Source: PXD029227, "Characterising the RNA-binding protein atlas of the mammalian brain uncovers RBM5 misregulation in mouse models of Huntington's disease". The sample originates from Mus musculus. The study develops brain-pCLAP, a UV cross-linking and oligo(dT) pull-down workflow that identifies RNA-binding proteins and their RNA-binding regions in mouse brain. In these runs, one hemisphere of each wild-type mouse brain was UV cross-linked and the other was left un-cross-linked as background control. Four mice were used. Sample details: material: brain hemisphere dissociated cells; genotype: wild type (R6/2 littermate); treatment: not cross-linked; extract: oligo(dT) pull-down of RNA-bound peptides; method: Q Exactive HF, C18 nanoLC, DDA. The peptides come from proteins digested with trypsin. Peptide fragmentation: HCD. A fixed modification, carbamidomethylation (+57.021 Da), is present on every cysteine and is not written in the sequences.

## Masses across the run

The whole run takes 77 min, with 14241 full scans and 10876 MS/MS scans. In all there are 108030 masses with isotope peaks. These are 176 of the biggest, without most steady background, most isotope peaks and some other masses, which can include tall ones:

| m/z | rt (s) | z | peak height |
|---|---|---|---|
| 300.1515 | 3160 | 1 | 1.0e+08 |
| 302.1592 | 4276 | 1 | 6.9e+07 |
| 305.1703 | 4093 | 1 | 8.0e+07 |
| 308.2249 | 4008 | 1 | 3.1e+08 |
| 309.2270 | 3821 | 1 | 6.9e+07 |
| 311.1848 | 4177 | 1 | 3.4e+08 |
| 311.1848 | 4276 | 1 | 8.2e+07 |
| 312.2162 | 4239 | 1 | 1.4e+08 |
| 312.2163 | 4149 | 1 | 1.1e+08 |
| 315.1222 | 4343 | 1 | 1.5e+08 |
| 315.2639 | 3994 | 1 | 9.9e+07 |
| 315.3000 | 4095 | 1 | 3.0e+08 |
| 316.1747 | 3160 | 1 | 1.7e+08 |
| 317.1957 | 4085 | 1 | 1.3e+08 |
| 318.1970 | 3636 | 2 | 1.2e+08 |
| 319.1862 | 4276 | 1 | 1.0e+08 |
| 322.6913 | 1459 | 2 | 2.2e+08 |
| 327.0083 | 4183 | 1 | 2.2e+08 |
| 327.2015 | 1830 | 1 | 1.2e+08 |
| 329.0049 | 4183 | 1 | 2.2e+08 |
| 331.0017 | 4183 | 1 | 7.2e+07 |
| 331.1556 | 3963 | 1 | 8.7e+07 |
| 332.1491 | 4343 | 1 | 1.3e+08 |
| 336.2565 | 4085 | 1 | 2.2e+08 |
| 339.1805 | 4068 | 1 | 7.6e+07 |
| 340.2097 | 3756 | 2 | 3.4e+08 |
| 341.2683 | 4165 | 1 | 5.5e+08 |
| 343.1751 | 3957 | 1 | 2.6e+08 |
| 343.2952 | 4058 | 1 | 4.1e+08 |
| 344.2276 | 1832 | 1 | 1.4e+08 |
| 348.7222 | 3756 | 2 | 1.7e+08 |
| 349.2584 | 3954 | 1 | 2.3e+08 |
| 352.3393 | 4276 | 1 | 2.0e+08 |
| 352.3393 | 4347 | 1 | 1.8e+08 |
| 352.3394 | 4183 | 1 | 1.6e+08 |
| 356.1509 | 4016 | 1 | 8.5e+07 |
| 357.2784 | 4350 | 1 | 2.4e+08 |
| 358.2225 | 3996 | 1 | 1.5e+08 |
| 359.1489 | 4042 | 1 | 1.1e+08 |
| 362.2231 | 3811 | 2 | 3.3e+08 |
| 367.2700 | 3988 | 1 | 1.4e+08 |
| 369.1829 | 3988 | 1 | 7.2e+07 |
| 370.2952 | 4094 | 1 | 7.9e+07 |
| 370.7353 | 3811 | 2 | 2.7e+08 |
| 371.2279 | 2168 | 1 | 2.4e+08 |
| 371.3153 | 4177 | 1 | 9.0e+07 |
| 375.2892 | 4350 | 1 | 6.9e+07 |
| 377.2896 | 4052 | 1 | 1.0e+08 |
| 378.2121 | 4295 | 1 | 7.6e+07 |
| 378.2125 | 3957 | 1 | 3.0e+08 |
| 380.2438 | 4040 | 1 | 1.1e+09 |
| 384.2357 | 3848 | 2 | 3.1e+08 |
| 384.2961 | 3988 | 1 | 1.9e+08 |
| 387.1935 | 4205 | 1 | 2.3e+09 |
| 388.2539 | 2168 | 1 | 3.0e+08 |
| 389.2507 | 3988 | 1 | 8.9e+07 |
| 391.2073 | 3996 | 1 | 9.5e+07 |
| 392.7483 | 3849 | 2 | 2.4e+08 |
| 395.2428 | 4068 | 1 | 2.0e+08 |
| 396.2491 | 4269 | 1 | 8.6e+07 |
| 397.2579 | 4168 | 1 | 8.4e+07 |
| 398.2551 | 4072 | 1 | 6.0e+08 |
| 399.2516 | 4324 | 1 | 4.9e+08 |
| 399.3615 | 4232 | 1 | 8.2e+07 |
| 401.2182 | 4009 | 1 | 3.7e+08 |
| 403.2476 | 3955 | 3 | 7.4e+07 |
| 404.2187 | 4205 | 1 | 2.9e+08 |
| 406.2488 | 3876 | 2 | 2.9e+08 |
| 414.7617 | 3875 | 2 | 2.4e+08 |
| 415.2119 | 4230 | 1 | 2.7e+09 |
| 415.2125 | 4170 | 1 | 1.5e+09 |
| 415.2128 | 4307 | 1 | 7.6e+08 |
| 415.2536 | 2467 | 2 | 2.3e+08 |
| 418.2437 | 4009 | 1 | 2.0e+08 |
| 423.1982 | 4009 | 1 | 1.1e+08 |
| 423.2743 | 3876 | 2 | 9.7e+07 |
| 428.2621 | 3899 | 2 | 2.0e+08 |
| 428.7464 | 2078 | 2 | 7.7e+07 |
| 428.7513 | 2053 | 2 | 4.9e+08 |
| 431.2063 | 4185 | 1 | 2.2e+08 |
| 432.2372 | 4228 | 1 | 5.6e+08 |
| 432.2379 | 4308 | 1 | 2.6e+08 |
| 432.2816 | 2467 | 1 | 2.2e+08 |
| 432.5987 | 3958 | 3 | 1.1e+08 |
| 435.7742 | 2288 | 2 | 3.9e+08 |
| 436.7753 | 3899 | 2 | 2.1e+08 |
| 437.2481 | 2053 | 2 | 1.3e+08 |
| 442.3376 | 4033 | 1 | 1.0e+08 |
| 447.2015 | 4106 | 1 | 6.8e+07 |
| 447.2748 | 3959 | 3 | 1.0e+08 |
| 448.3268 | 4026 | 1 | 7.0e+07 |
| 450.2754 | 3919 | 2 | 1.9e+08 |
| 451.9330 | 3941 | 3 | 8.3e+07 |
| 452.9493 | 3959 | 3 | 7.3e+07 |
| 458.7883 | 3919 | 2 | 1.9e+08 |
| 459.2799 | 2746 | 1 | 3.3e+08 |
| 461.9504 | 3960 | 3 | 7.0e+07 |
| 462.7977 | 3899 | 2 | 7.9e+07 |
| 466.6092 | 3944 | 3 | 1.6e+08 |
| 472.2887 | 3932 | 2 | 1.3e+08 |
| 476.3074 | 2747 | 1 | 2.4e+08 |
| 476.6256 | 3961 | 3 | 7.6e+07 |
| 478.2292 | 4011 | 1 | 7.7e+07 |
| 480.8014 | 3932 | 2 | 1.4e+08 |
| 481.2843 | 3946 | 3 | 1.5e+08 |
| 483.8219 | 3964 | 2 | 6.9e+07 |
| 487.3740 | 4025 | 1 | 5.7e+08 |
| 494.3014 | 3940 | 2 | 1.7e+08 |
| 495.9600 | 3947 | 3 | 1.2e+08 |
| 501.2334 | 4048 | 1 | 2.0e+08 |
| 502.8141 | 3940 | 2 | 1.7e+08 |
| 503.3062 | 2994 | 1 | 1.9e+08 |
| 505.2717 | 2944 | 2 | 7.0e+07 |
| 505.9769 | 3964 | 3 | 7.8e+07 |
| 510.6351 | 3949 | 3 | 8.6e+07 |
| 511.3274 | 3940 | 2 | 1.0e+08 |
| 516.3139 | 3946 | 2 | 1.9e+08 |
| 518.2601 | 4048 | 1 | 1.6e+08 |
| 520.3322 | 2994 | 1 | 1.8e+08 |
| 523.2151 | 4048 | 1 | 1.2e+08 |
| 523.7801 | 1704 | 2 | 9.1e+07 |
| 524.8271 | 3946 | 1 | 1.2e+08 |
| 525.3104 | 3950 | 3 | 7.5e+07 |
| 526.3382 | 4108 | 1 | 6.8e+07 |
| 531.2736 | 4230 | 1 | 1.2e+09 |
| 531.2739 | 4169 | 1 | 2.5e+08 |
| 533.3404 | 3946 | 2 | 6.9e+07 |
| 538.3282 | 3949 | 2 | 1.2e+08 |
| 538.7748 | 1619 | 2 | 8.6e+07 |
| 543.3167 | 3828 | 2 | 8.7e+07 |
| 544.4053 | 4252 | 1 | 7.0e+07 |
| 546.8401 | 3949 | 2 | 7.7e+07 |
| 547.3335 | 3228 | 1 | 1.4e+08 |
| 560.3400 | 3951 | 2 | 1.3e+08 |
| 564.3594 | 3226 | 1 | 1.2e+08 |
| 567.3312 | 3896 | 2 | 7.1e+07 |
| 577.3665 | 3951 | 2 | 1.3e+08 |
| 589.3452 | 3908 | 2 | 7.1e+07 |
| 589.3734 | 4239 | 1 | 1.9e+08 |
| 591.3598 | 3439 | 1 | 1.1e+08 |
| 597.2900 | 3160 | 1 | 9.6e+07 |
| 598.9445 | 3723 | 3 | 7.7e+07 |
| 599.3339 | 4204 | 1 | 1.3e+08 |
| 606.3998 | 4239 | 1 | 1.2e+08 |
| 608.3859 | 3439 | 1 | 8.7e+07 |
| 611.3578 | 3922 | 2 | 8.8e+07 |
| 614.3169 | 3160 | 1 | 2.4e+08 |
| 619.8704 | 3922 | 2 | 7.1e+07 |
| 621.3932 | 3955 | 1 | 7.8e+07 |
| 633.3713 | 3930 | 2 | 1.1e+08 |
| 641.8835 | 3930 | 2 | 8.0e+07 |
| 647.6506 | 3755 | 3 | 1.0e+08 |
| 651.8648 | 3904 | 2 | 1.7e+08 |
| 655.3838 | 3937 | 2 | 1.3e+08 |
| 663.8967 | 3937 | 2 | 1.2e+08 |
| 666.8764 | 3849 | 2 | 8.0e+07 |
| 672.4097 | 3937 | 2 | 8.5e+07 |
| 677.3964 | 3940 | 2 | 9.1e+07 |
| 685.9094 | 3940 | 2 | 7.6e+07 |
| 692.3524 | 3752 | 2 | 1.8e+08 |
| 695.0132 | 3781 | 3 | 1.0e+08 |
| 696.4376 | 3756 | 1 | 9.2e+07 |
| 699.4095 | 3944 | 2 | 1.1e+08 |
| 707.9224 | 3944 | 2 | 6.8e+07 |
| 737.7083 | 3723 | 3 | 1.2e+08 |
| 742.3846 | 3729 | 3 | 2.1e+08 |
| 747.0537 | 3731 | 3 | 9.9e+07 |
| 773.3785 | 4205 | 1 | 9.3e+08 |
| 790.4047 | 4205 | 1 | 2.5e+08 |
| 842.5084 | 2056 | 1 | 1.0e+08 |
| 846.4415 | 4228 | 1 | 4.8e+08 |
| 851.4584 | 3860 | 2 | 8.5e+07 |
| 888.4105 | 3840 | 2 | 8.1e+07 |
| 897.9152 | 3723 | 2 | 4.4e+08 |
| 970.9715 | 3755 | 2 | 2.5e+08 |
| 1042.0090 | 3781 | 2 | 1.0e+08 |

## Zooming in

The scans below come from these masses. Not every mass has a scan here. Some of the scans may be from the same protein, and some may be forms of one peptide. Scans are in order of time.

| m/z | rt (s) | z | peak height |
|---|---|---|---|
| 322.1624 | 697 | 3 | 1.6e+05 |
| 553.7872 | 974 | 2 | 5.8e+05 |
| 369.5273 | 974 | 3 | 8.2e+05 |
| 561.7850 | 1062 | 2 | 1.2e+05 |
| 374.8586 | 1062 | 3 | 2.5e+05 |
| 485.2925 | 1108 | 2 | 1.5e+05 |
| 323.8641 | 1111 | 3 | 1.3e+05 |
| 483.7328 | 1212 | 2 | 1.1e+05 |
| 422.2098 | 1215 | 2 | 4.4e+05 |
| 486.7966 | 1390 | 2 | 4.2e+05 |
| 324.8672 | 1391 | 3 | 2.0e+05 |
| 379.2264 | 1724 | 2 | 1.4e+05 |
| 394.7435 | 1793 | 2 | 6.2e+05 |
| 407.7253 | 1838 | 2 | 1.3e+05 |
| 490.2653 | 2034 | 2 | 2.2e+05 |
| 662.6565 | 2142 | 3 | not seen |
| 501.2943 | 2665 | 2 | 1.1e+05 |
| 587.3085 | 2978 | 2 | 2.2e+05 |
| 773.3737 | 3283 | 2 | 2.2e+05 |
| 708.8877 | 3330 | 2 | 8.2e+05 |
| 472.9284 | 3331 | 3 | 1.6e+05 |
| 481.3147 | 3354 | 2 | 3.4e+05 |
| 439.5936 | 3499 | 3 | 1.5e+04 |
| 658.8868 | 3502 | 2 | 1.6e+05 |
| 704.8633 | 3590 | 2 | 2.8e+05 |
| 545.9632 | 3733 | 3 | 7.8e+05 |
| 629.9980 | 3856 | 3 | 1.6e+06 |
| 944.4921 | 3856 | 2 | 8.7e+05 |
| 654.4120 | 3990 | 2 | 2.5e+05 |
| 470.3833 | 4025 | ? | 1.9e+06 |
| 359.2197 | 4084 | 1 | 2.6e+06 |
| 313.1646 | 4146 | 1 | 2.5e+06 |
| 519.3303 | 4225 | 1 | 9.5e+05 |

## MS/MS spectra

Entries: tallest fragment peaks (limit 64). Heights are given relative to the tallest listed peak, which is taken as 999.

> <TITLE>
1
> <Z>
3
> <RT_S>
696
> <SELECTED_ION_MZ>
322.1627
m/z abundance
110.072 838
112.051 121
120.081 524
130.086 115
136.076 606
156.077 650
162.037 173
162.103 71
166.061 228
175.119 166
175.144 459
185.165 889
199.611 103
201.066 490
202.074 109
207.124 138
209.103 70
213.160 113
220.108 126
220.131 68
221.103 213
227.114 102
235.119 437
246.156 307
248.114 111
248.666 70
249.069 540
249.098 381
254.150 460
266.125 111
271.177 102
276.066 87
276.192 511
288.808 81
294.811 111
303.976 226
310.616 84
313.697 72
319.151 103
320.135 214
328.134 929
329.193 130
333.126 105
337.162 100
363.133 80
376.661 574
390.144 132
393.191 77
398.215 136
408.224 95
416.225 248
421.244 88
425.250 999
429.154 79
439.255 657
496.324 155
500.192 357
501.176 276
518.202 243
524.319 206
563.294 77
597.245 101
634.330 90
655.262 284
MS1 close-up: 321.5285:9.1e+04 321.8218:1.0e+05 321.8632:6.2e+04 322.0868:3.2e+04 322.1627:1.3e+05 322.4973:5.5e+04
Proposed peptide: LVPHQM[Dioxidation]AH (prob. 90%)
Protein: Cytochrome c oxidase subunit 5B, mitochondrial (Cox5b, P19536)
Peak labels: 110.072 immonium H, 156.077 y1, 185.165 a2, 209.103 y2-H2O, 213.160 b2, 227.114 y2, 328.134 y5++, 363.133 int. QM[Dioxidation]A, 376.661 y6++, 390.144 y3, 429.154 int. HQM[Dioxidation], 500.192 y4-H2O, 501.176 y4-NH3, 518.202 y4, 597.245 int. PHQM[Dioxidation]A, 655.262 y5

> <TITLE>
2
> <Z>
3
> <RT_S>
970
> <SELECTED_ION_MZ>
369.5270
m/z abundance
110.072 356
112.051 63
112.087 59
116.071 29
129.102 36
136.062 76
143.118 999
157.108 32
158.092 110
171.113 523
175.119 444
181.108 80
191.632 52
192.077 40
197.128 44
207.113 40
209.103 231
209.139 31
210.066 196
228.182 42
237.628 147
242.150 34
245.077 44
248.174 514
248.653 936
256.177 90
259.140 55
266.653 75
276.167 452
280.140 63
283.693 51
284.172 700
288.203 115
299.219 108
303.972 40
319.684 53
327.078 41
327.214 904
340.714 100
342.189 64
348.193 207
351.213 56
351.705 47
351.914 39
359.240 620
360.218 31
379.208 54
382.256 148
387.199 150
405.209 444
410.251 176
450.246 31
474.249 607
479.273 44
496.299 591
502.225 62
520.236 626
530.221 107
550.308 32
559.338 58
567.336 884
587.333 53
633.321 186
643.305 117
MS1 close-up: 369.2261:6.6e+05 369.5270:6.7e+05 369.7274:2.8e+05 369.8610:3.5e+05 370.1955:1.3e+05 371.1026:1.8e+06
Proposed peptide: RVAM[Oxidation]IDETR (prob. 99%)
Protein: MICOS complex subunit Mic60 (Immt, Q8CAQ8)
Peak labels: 112.087 immonium R-NH3, 157.108 y1-H2O, 158.092 y1-NH3, 175.119 y1, 228.182 a2, 237.628 b4++, 256.177 b2, 259.140 y2-NH3, 276.167 y2, 299.219 a3, 327.214 b3, 348.193 precursor-CH4SO+++, 387.199 y3-H2O, 405.209 y3, 410.251 b4-CH4SO, 474.249 b4, 502.225 y4-H2O, 520.236 y4, 559.338 a5, 587.333 b5, 633.321 y5

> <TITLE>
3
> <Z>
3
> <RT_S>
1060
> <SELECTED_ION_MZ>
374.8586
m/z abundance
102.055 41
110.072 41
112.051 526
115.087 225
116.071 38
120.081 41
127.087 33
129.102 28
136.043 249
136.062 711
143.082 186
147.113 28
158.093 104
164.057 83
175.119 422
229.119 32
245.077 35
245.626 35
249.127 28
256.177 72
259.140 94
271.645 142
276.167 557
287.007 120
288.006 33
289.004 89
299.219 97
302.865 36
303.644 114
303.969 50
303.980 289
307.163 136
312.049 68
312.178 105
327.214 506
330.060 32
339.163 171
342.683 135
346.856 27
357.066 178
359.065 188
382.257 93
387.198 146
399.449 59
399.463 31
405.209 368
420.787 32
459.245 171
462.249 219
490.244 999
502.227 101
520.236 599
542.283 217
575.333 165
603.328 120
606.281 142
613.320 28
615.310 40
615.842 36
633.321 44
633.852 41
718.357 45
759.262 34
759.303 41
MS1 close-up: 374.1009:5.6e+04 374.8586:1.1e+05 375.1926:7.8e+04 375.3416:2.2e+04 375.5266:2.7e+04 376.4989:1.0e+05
Relative to scan 2, the neutral mass is about 15.99 Da heavier. Recurring here: that scan's b2, b3, y1, y2, y3, y4 and y5. Shifted by that mass, divided by the ion's charge: scan 2's b4 to 490.244, b4++ to 245.626, b5 to 603.328.
Proposed peptide: RVAM[Dioxidation]IDETR (prob. 90%)
Protein: MICOS complex subunit Mic60 (Immt, Q8CAQ8)
Peak labels: 102.055 immonium E, 158.093 y1-NH3, 175.119 y1, 229.119 int. ID, 245.077 int. DE, 245.626 b4++, 256.177 b2, 259.140 y2-NH3, 276.167 y2, 299.219 a3, 327.214 b3, 387.198 y3-H2O, 405.209 y3, 462.249 a4, 490.244 b4, 502.227 y4-H2O, 520.236 y4, 575.333 a5, 603.328 b5, 615.310 y5-H2O, 633.321 y5, 718.357 b6

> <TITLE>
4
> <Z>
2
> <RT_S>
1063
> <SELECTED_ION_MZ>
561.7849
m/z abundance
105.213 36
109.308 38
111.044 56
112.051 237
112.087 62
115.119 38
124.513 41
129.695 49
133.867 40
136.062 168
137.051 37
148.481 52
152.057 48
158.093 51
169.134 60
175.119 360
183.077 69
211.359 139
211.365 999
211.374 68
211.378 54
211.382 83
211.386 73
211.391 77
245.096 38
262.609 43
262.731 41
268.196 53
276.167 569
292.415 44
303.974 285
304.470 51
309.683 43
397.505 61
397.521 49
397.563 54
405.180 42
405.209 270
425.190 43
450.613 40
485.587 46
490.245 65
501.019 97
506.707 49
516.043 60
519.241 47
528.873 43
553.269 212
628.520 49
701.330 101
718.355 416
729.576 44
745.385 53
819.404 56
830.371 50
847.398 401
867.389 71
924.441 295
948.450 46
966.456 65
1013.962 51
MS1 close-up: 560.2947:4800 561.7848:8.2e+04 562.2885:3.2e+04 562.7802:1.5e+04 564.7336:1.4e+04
The same neutral mass as scan 3, at another charge and at about the same time. Recurring here: scan 3's b4, b6, y1, y2 and y3.
Proposed peptide: RVAM[Dioxidation]IDETR (prob. 90%)
Protein: MICOS complex subunit Mic60 (Immt, Q8CAQ8)
Peak labels: 112.087 immonium R-NH3, 158.093 y1-NH3, 175.119 y1, 276.167 y2, 405.209 y3, 425.190 y7-H2O++, 490.245 b4, 553.269 precursor-NH3++, 701.330 b6-NH3, 718.355 b6, 819.404 a7, 830.371 b7-NH3, 847.398 b7, 867.389 y7, 948.450 b8, 966.456 y8

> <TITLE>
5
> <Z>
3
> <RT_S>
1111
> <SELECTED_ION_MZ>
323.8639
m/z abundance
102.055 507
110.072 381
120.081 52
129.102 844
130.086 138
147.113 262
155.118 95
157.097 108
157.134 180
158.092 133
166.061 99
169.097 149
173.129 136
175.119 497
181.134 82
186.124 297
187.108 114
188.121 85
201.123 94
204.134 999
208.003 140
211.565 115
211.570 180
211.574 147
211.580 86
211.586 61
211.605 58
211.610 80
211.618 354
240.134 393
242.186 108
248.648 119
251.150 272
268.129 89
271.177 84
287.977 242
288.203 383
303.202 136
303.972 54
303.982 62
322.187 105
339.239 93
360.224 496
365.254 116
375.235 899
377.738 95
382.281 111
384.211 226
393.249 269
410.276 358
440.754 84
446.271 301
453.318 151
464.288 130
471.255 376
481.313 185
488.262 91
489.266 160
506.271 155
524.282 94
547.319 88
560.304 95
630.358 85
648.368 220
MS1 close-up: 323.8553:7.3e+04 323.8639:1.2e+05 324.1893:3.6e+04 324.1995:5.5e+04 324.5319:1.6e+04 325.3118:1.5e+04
Proposed peptide: KLPAAEGVGK (prob. 99%)
Protein: WD repeat-containing protein 7 (Wdr7, Q920I9)
Peak labels: 102.055 immonium E, 129.102 y1-H2O, 130.086 y1-NH3, 147.113 y1, 186.124 y2-H2O, 187.108 y2-NH3, 204.134 y2, 240.134 int. PAA, 242.186 b2, 303.202 y3, 339.239 b3, 360.224 y4, 382.281 a4, 393.249 b4-NH3, 410.276 b4, 453.318 a5, 464.288 b5-NH3, 471.255 y5-H2O, 481.313 b5, 489.266 y5, 560.304 y6
Probably mixed in: ALHTTASLR [z=3] - 175.119 y1, 288.203 y2, 322.187 b3, 375.235 y3, 446.271 y4, 524.282 b5, 547.319 y5, 648.368 y6

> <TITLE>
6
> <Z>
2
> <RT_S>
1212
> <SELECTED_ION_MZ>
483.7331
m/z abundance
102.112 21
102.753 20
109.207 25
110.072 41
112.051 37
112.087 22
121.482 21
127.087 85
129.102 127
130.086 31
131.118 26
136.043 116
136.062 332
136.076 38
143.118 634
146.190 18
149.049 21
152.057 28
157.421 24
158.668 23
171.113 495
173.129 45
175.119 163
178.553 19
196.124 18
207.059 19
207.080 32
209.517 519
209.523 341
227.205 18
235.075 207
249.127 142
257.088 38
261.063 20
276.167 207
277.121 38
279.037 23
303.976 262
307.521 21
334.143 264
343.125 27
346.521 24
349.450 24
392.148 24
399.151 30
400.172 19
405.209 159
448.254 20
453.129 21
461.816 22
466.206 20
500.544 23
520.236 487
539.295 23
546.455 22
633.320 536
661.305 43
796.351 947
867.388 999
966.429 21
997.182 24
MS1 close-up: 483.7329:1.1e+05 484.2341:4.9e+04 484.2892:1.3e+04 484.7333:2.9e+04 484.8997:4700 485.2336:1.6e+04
Relative to scan 3, the neutral mass is about 156.10 Da lighter. Shared peaks include that scan's y1, y2, y3, y4 and y5. Moved by the same mass: that scan's b3 to 171.113 (b2 here), b4 to 334.143 (b3 here).
Proposed peptide: VAM[Dioxidation]IDETR (prob. 90%)
Protein: MICOS complex subunit Mic60 (Immt, Q8CAQ8)
Peak labels: 112.087 immonium R-NH3, 143.118 a2, 171.113 b2, 175.119 y1, 207.080 int. AM[Dioxidation]-CO, 235.075 int. AM[Dioxidation], 249.127 int. M[Dioxidation]I-CO, 276.167 y2, 277.121 int. M[Dioxidation]I, 334.143 b3, 392.148 int. M[Dioxidation]ID, 405.209 y3, 520.236 y4, 633.320 y5, 796.351 y6, 867.388 y7

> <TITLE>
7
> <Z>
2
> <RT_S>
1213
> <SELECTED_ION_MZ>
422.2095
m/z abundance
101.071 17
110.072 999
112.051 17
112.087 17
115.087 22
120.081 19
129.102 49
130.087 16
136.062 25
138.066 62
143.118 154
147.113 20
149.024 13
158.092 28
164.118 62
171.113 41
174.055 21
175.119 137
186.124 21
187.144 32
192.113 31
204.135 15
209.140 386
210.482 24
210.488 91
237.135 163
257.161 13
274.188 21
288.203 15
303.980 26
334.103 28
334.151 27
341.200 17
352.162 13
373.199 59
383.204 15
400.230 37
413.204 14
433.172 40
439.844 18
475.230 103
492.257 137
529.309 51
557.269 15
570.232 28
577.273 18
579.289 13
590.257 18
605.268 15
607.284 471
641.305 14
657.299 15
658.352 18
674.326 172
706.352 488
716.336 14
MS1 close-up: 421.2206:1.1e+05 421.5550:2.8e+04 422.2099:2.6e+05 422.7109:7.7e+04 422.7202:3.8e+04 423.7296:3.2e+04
Proposed peptide: HVDMSVR (prob. 60%) / HVMDSVR (prob. 15%) / another sequence or form (prob. 25%)
Peak labels for the leading candidate: 110.072 immonium H, 112.087 immonium R-NH3, 158.092 y1-NH3, 175.119 y1, 209.140 a2, 237.135 b2, 257.161 y2-NH3, 274.188 y2, 334.103 int. DMS, 334.151 b3-H2O, 352.162 b3, 413.204 precursor-H2O++, 433.172 int. VDMS, 475.230 y4-NH3, 492.257 y4, 570.232 b5, 590.257 y5-NH3, 607.284 y5, 706.352 y6

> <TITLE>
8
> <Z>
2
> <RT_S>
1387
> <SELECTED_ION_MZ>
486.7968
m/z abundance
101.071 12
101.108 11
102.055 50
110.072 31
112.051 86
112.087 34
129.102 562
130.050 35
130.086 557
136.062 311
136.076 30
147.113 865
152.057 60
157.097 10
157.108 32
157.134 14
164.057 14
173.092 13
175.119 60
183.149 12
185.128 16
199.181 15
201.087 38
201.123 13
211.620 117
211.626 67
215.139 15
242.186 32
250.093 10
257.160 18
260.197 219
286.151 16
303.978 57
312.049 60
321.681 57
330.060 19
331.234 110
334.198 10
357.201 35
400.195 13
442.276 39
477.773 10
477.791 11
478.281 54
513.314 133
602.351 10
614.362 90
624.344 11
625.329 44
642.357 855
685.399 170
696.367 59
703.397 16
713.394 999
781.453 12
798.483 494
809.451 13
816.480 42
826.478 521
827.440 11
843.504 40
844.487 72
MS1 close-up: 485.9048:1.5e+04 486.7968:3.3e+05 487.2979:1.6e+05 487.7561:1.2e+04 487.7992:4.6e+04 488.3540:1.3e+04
Proposed peptide: RITAAEALK (prob. 99%)
Protein: Calcium/calmodulin-dependent protein kinase type II subunit alpha (Camk2a, P11798)
Peak labels: 101.108 immonium K, 102.055 immonium E, 112.087 immonium R-NH3, 129.102 y1-H2O, 130.086 y1-NH3, 147.113 y1, 157.134 int. AL-CO, 173.092 int. TA, 185.128 int. AL, 201.087 int. AE, 215.139 int. IT, 242.186 y2-H2O, 257.160 b5++, 260.197 y2, 321.681 b6++, 331.234 y3, 357.201 b7++, 442.276 b4, 477.791 precursor-H2O++, 478.281 precursor-NH3++, 513.314 b5, 602.351 y6, 614.362 a6, 624.344 b6-H2O, 625.329 b6-NH3, 642.357 b6, 685.399 a7, 696.367 b7-NH3, 703.397 y7, 713.394 b7, 798.483 a8, 809.451 b8-NH3, 816.480 y8, 826.478 b8

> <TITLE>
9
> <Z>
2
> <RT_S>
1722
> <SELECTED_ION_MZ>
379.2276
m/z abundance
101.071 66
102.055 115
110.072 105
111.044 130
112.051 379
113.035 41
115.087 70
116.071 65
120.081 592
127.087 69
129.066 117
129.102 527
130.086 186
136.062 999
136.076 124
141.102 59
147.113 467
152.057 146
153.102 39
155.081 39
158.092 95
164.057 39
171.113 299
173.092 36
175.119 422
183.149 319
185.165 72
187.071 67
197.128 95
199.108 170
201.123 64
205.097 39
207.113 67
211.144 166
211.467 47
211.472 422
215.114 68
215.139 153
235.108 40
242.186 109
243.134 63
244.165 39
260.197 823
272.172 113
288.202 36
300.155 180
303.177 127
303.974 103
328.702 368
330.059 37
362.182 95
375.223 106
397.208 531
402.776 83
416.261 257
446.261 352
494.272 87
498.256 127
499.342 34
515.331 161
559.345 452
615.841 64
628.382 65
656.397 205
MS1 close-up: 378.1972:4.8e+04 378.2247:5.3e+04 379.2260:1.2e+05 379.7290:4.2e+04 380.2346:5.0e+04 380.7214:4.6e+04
Proposed peptide: TPIADLK (prob. 99%)
Protein: Titin (Ttn, A2ASS6)
Peak labels: 129.102 y1-H2O, 130.086 y1-NH3, 147.113 y1, 171.113 a2, 199.108 b2, 242.186 y2-H2O, 260.197 y2, 300.155 int. IAD, 328.702 y6++, 375.223 y3, 397.208 int. PIAD, 446.261 y4, 498.256 b5, 559.345 y5, 656.397 y6

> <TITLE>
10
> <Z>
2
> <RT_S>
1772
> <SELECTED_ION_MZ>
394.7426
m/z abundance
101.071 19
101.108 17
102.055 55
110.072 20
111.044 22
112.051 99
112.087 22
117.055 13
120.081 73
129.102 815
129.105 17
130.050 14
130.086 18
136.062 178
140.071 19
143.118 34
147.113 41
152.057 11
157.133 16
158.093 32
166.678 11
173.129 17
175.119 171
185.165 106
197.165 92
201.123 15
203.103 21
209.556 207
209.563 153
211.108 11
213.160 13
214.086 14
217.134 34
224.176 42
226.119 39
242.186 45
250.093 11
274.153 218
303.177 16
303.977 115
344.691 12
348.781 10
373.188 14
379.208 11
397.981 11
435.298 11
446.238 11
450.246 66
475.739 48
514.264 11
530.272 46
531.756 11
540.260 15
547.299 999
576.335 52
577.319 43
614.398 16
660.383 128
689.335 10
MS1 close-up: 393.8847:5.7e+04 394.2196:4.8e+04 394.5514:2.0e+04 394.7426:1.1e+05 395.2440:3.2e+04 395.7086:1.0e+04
Proposed peptide: unassigned

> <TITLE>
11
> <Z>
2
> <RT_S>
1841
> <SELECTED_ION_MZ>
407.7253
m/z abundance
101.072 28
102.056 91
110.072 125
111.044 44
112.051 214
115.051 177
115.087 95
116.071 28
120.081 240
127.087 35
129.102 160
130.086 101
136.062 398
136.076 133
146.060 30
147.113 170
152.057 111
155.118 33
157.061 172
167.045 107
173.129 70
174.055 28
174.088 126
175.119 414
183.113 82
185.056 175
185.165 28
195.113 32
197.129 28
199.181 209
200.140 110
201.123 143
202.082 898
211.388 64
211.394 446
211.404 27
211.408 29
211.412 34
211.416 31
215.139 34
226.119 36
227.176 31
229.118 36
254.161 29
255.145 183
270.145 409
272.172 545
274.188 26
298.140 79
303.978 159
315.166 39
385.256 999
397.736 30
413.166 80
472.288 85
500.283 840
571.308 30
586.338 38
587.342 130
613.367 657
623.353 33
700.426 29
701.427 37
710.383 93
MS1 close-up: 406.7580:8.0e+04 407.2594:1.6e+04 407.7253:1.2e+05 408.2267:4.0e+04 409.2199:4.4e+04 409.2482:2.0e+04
Proposed peptide: SNIDIPR (prob. 99%)
Protein: Membrane-associated phosphatidylinositol transfer protein 2 (Pitpnm2, Q6ZPQ6)
Peak labels: 174.088 a2, 175.119 y1, 185.056 b2-NH3, 201.123 int. ID-CO, 202.082 b2, 229.118 int. ID, 254.161 y2-H2O, 255.145 y2-NH3, 272.172 y2, 298.140 b3-NH3, 315.166 b3, 385.256 y3, 413.166 b4-NH3, 500.283 y4, 613.367 y5, 710.383 y6-NH3

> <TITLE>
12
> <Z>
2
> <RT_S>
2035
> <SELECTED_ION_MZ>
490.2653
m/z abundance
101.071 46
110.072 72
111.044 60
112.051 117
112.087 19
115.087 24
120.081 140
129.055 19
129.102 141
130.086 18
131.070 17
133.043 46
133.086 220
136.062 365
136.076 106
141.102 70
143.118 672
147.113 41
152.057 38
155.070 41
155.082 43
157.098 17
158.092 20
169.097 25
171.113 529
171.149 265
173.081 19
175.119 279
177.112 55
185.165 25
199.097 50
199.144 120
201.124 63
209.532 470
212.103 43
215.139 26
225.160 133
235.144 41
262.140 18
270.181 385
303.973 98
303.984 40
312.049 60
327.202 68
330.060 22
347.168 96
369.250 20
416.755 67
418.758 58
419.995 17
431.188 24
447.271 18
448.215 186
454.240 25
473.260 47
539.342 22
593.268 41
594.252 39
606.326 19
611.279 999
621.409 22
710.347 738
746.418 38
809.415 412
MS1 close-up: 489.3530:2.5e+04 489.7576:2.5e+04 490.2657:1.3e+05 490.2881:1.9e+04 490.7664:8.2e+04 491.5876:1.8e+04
Proposed peptide: GIVVYTGDR (prob. 99%)
Protein: Sodium/potassium-transporting ATPase subunit alpha-1 (Atp1a1, Q8VDN2)
Peak labels: 112.087 immonium R-NH3, 136.076 immonium Y, 143.118 a2, 158.092 y1-NH3, 171.113 b2, 171.149 int. VV-CO, 175.119 y1, 199.144 int. VV, 270.181 b3, 347.168 y3, 369.250 b4, 431.188 y4-NH3, 448.215 y4, 593.268 y5-H2O, 594.252 y5-NH3, 611.279 y5, 710.347 y6, 809.415 y7

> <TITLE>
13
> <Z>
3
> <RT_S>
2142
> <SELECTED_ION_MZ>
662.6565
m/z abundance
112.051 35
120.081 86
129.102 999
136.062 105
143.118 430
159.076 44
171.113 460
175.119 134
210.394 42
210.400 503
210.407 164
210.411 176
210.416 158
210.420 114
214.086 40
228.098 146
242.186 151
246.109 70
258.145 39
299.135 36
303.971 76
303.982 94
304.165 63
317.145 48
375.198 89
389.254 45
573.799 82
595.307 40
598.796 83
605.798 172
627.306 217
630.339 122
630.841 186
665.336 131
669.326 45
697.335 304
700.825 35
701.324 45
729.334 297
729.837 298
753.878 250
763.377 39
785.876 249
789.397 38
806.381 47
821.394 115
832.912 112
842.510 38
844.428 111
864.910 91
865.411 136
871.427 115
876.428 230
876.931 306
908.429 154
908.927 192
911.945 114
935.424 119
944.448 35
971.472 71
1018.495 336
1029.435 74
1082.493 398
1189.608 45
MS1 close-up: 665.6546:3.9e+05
Proposed peptide: VASSALGM[Oxidation]GPQHAM[Oxidation]QIAER (prob. 99%)
Protein: DNA topoisomerase 3-beta-1 (Top3b, Q9Z321)
Peak labels: 143.118 a2, 171.113 b2, 175.119 y1, 228.098 int. ASS-H2O, 246.109 int. ASS, 258.145 b3, 304.165 y2, 317.145 int. ASSA, 375.198 y3, 595.307 y11-CH4SO++, 598.796 y10++, 627.306 y11++, 697.335 y13-CH4SO++, 700.825 y12++, 701.324 y12++ M+1, 729.334 y13++, 729.837 y13++ M+1, 753.878 y14-CH4SO++, 763.377 y6, 785.876 y14++, 789.397 y15-CH4SO++, 806.381 b16++, 821.394 y15++, 832.912 y16-CH4SO++, 864.910 y16++, 865.411 y16++ M+1, 876.428 y17-CH4SO++, 876.931 y17-CH4SO++ M+1, 908.429 y17++, 908.927 y17++ M+1, 935.424 y18-NH3++, 971.472 y8, 1189.608 y11-CH4SO

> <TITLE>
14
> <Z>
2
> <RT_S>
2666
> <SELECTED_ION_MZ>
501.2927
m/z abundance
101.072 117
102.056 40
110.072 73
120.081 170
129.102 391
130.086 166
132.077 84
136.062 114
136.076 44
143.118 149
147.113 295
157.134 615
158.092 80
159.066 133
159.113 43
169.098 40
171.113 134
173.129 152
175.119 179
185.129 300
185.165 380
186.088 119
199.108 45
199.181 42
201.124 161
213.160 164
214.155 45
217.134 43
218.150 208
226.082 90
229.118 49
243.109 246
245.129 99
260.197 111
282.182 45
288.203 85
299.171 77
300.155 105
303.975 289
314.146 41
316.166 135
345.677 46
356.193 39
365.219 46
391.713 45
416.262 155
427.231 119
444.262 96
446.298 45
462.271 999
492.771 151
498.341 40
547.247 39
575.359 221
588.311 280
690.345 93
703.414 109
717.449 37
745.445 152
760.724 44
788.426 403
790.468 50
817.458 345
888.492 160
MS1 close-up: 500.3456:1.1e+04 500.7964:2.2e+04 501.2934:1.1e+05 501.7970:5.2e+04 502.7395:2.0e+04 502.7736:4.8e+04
Proposed peptide: LANQIPFAK (prob. 99%)
Protein: Armadillo repeat-containing protein 10 (Armc10, Q9D0L7)
Peak labels: 101.072 immonium Q, 120.081 immonium F, 129.102 y1-H2O, 130.086 y1-NH3, 147.113 y1, 157.134 a2, 158.092 int. AN-CO, 185.129 b2, 186.088 int. AN, 201.124 y2-NH3, 217.134 int. PF-CO, 218.150 y2, 243.109 int. NQ, 245.129 int. PF, 299.171 b3, 314.146 int. ANQ, 316.166 int. PFA, 356.193 int. NQI, 365.219 y3, 427.231 b4, 444.262 y4-H2O, 462.271 y4, 575.359 y5, 703.414 y6, 817.458 y7, 888.492 y8

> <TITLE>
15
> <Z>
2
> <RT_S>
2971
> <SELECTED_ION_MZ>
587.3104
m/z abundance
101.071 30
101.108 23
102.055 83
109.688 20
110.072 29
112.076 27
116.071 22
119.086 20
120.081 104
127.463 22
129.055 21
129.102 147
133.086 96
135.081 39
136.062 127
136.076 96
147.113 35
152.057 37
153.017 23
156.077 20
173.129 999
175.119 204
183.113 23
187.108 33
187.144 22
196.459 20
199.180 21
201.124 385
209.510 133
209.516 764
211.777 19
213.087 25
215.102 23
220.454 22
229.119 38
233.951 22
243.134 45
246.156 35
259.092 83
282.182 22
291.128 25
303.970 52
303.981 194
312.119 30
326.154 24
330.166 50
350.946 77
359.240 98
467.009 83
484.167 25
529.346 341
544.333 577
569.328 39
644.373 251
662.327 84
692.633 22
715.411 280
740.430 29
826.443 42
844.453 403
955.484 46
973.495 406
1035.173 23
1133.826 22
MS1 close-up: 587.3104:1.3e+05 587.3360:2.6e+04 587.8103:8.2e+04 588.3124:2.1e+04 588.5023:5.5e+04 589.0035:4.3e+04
Proposed peptide: SLEEADGLLAR (prob. 99%)
Protein: Spectrin beta chain (Sptbn4, Q8VIE5)
Peak labels: 102.055 immonium E, 173.129 a2, 175.119 y1, 183.113 b2-H2O, 201.124 b2, 243.134 int. LE, 246.156 y2, 259.092 int. EE, 330.166 b3, 359.240 y3, 529.346 y5, 644.373 y6, 715.411 y7, 826.443 y8-H2O, 844.453 y8, 955.484 y9-H2O, 973.495 y9

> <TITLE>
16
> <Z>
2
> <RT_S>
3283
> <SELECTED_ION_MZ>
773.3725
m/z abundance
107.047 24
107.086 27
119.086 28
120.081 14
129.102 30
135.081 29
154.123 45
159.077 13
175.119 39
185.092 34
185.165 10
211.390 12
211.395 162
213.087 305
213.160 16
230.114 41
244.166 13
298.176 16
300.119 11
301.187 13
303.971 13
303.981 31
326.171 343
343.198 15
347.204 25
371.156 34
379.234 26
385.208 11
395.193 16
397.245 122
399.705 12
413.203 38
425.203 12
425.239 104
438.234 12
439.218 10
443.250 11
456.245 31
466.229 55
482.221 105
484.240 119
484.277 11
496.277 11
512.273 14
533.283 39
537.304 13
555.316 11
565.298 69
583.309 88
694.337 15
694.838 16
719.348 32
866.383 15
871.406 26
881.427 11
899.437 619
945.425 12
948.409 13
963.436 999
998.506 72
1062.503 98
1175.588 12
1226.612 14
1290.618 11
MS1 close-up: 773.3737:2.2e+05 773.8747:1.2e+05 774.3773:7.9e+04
Proposed peptide: ASPDLVPM[Oxidation]GEWTAR (prob. 99%)
Protein: AP-2 complex subunit alpha-1 (Ap2a1, P17426)
Peak labels: 159.077 b2, 175.119 y1, 185.092 int. SP, 185.165 int. LV-CO, 213.087 int. PD, 213.160 int. LV, 300.119 int. SPD, 326.171 int. PDL, 347.204 y3, 371.156 b4, 413.203 int. SPDL, 425.239 int. PDLV, 456.245 a5, 466.229 b5-H2O, 482.221 y8++, 484.240 b5, 533.283 y4, 555.316 a6, 565.298 b6-H2O, 583.309 b6, 694.337 y12++, 694.838 y12++ M+1, 719.348 y6, 866.383 y7, 899.437 y8-CH4SO, 945.425 y8-H2O, 963.436 y8, 998.506 y9-CH4SO, 1062.503 y9, 1175.588 y10, 1226.612 y11-CH4SO, 1290.618 y11

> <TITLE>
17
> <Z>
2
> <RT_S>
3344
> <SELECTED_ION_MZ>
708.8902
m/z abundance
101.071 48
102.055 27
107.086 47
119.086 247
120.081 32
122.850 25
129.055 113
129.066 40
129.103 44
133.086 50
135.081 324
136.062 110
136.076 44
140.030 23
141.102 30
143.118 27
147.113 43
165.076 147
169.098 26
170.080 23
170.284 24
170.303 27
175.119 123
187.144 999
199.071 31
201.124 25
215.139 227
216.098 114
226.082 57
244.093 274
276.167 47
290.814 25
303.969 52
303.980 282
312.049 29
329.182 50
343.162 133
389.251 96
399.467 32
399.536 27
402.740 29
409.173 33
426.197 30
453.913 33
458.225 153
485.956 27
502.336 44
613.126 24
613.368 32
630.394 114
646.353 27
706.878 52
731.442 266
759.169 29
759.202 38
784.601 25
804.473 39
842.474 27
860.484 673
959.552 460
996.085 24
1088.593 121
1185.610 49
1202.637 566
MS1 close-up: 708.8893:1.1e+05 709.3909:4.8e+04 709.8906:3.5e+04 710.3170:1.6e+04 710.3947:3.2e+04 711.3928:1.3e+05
Proposed peptide: TINEVETQILTR (prob. 99%)
Protein: Alpha-actinin-2 (Actn2, Q9JI91)
Peak labels: 101.071 immonium Q, 102.055 immonium E, 175.119 y1, 187.144 a2, 215.139 b2, 216.098 int. NE-CO, 226.082 int. NE-H2O, 244.093 int. NE, 276.167 y2, 329.182 b3, 343.162 int. NEV, 389.251 y3, 458.225 b4, 502.336 y4, 613.368 y5-NH3, 630.394 y5, 731.442 y6, 842.474 y7-H2O, 860.484 y7, 959.552 y8, 1088.593 y9, 1185.610 y10-NH3, 1202.637 y10

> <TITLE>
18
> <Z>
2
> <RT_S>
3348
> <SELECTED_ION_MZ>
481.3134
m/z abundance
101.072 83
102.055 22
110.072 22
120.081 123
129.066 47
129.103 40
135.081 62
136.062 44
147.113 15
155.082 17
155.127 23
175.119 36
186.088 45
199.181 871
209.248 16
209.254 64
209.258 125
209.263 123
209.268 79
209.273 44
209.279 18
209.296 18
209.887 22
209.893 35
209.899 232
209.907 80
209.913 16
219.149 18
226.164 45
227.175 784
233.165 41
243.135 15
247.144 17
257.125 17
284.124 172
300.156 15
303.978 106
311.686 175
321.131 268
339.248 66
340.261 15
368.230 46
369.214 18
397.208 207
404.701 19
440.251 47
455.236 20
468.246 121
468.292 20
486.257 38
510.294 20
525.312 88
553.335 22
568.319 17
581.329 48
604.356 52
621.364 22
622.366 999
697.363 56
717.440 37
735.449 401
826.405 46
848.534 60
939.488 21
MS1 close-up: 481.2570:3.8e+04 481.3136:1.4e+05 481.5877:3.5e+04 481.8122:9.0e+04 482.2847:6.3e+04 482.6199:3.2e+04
Proposed peptide: LILLKM[Dioxidation]AK (prob. 85%) / another sequence or form (prob. 15%)
Protein: Hexokinase HKDC1 (Hkdc1, Q91W97)
Peak labels: 129.103 y1-H2O, 147.113 y1, 199.181 a2, 227.175 b2, 311.686 y5++, 340.261 b3, 368.230 y6++, 622.366 y5, 735.449 y6, 848.534 y7

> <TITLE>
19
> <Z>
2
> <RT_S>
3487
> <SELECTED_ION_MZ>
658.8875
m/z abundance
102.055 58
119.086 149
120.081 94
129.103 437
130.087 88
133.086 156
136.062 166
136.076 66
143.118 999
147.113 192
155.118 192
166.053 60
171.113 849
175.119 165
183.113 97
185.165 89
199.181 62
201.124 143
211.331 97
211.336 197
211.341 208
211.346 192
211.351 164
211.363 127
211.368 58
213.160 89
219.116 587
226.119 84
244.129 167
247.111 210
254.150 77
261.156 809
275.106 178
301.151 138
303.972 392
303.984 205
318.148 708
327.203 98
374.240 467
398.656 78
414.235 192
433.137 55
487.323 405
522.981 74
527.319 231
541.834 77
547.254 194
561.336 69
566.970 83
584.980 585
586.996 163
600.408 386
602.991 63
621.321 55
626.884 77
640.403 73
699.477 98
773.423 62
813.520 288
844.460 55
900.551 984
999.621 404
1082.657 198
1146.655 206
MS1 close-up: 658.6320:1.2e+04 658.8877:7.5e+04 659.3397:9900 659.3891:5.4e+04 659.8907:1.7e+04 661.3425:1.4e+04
Proposed peptide: AVM[Oxidation]VSNVLLINK (prob. 99%)
Protein: Guanine deaminase (Gda, Q9R111)
Peak labels: 129.103 y1-H2O, 130.087 y1-NH3, 143.118 a2, 147.113 y1, 171.113 b2, 185.165 int. VL-CO, 213.160 int. VL, 219.116 int. VM[Oxidation]-CO, 244.129 y2-NH3, 247.111 int. VM[Oxidation], 254.150 b3-CH4SO, 261.156 y2, 301.151 int. VSN, 318.148 b3, 327.203 int. NVL, 374.240 y3, 414.235 int. SNVL, 487.323 y4, 600.408 y5, 626.884 precursor-CH4SO++, 699.477 y6, 813.520 y7, 900.551 y8, 999.621 y9, 1082.657 y10-CH4SO, 1146.655 y10

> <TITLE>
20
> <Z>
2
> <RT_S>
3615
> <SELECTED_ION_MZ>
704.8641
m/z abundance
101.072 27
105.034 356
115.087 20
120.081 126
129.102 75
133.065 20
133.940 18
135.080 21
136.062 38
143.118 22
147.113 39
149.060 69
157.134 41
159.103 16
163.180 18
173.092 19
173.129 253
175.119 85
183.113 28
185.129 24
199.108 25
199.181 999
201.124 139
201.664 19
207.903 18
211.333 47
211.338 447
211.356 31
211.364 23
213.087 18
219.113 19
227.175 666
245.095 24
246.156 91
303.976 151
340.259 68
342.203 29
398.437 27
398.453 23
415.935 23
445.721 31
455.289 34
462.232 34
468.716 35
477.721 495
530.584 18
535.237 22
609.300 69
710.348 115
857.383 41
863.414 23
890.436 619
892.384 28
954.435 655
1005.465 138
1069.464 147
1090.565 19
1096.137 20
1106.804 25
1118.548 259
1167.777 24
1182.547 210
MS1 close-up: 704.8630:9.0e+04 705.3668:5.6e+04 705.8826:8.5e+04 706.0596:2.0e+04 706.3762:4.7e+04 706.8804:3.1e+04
Proposed peptide: IILDPM[Oxidation]TFSEAR (prob. 99%)
Protein: Catenin alpha-2 (Ctnna2, Q61301)
Peak labels: 120.081 immonium F, 175.119 y1, 199.181 a2, 213.087 int. DP, 227.175 b2, 245.095 int. PM[Oxidation], 246.156 y2, 340.259 b3, 342.203 int. ILD, 445.721 y8-CH4SO++, 455.289 b4, 462.232 y4, 468.716 y8-H2O++, 477.721 y8++, 535.237 y9++, 609.300 y5, 710.348 y6, 857.383 y7, 890.436 y8-CH4SO, 954.435 y8, 1005.465 y9-CH4SO, 1069.464 y9, 1118.548 y10-CH4SO, 1182.547 y10

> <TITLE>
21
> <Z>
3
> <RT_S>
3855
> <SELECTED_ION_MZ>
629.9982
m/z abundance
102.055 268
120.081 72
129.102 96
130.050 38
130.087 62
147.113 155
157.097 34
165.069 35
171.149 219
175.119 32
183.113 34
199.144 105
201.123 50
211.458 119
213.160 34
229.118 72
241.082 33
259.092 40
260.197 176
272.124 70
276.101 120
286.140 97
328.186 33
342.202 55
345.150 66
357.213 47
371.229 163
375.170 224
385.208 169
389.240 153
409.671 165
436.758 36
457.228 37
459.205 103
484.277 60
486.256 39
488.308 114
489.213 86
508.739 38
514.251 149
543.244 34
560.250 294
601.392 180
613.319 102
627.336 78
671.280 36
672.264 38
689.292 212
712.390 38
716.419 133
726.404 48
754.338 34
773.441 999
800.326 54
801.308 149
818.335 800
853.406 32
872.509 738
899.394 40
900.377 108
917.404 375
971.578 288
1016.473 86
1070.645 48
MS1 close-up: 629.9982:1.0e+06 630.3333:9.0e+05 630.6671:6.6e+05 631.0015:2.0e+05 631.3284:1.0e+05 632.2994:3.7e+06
Proposed peptide: M[Oxidation]QVNAEEVVVGDLVEIK (prob. 99%)
Protein: Sodium/potassium-transporting ATPase subunit alpha-3 (Atp1a3, Q6PIC6)
Peak labels: 102.055 immonium E, 129.102 y1-H2O, 130.087 y1-NH3, 147.113 y1, 157.097 int. VG, 171.149 int. VV-CO, 199.144 int. VV, 201.123 int. EV-CO, 213.160 int. LV, 229.118 int. EV, 241.082 int. EE-H2O, 259.092 int. EE, 260.197 y2, 272.124 int. VGD, 276.101 b2, 286.140 int. GDL, 328.186 int. EVV, 342.202 int. LVE, 371.229 y3-H2O, 375.170 b3, 385.208 int. VGDL, 389.240 y3, 436.758 y8++, 457.228 int. EEVV, 488.308 y4, 489.213 b4, 560.250 b5, 601.392 y5, 671.280 b6-H2O, 672.264 b6-NH3, 689.292 b6, 716.419 y6, 754.338 b7-CH4SO, 773.441 y7, 800.326 b7-H2O, 801.308 b7-NH3, 818.335 b7, 853.406 b8-CH4SO, 872.509 y8, 899.394 b8-H2O, 900.377 b8-NH3, 917.404 b8, 971.578 y9, 1016.473 b9, 1070.645 y10

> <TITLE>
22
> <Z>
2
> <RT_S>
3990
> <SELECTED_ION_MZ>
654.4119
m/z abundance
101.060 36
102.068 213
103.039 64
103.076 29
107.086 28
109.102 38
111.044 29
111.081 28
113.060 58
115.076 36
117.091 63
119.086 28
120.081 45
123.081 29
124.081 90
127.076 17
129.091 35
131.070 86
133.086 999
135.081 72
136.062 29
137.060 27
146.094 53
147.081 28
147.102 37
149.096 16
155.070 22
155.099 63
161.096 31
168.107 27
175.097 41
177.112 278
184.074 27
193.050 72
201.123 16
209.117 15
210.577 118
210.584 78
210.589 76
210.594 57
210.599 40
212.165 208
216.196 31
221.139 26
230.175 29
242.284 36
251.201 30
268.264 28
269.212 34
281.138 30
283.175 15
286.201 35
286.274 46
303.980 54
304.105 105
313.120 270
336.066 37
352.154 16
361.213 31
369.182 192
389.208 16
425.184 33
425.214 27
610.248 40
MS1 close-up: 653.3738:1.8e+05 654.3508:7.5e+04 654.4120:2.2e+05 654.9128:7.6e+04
Proposed peptide: unassigned

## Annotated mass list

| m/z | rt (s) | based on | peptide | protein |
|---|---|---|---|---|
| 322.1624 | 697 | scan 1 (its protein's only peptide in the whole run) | LVPHQM[Dioxidation]AH | Cox5b (rests on one peptide) |
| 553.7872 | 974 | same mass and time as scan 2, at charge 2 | RVAM[Oxidation]IDETR | Immt |
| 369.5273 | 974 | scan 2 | RVAM[Oxidation]IDETR | Immt |
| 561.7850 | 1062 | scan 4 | RVAM[Dioxidation]IDETR | Immt |
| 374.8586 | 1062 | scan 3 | RVAM[Dioxidation]IDETR | Immt |
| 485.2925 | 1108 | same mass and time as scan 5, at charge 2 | KLPAAEGVGK | Wdr7 |
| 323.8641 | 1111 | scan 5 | KLPAAEGVGK | Wdr7 |
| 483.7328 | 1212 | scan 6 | VAM[Dioxidation]IDETR | Immt |
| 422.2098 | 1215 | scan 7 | HVDMSVR (uncertain) | - |
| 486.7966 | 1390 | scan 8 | RITAAEALK | Camk2a |
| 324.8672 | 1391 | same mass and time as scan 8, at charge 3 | RITAAEALK | Camk2a |
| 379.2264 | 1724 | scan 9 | TPIADLK | Ttn |
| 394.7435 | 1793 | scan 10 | unknown | - |
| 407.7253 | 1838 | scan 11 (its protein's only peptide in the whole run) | SNIDIPR | Pitpnm2 (rests on one peptide) |
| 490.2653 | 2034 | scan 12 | GIVVYTGDR | Atp1a1 |
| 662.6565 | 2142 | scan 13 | VASSALGM[Oxidation]GPQHAM[Oxidation]QIAER | Top3b |
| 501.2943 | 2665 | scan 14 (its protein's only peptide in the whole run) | LANQIPFAK | Armc10 (rests on one peptide) |
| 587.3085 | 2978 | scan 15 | SLEEADGLLAR | Sptbn4 |
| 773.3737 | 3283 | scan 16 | ASPDLVPM[Oxidation]GEWTAR | Ap2a1 |
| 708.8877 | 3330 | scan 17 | TINEVETQILTR | Actn2 |
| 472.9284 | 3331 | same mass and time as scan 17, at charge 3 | TINEVETQILTR | Actn2 |
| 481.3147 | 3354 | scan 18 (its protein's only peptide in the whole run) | LILLKM[Dioxidation]AK | Hkdc1 (rests on one peptide) |
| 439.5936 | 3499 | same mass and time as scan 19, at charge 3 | AVM[Oxidation]VSNVLLINK | Gda |
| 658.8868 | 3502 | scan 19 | AVM[Oxidation]VSNVLLINK | Gda |
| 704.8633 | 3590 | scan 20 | IILDPM[Oxidation]TFSEAR | Ctnna2 |
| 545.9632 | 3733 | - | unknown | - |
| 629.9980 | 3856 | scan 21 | M[Oxidation]QVNAEEVVVGDLVEIK | Atp1a3 |
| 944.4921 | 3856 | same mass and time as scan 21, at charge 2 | M[Oxidation]QVNAEEVVVGDLVEIK | Atp1a3 |
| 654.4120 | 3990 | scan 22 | unknown | - |
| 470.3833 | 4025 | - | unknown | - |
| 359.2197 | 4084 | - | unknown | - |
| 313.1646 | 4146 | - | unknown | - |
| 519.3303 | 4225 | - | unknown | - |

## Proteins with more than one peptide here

- Scans 2, 3, 4 and 6: 2 peptides of MICOS complex subunit Mic60 (Immt, Q8CAQ8). These scans cover residues 643-651 of its 757 residues.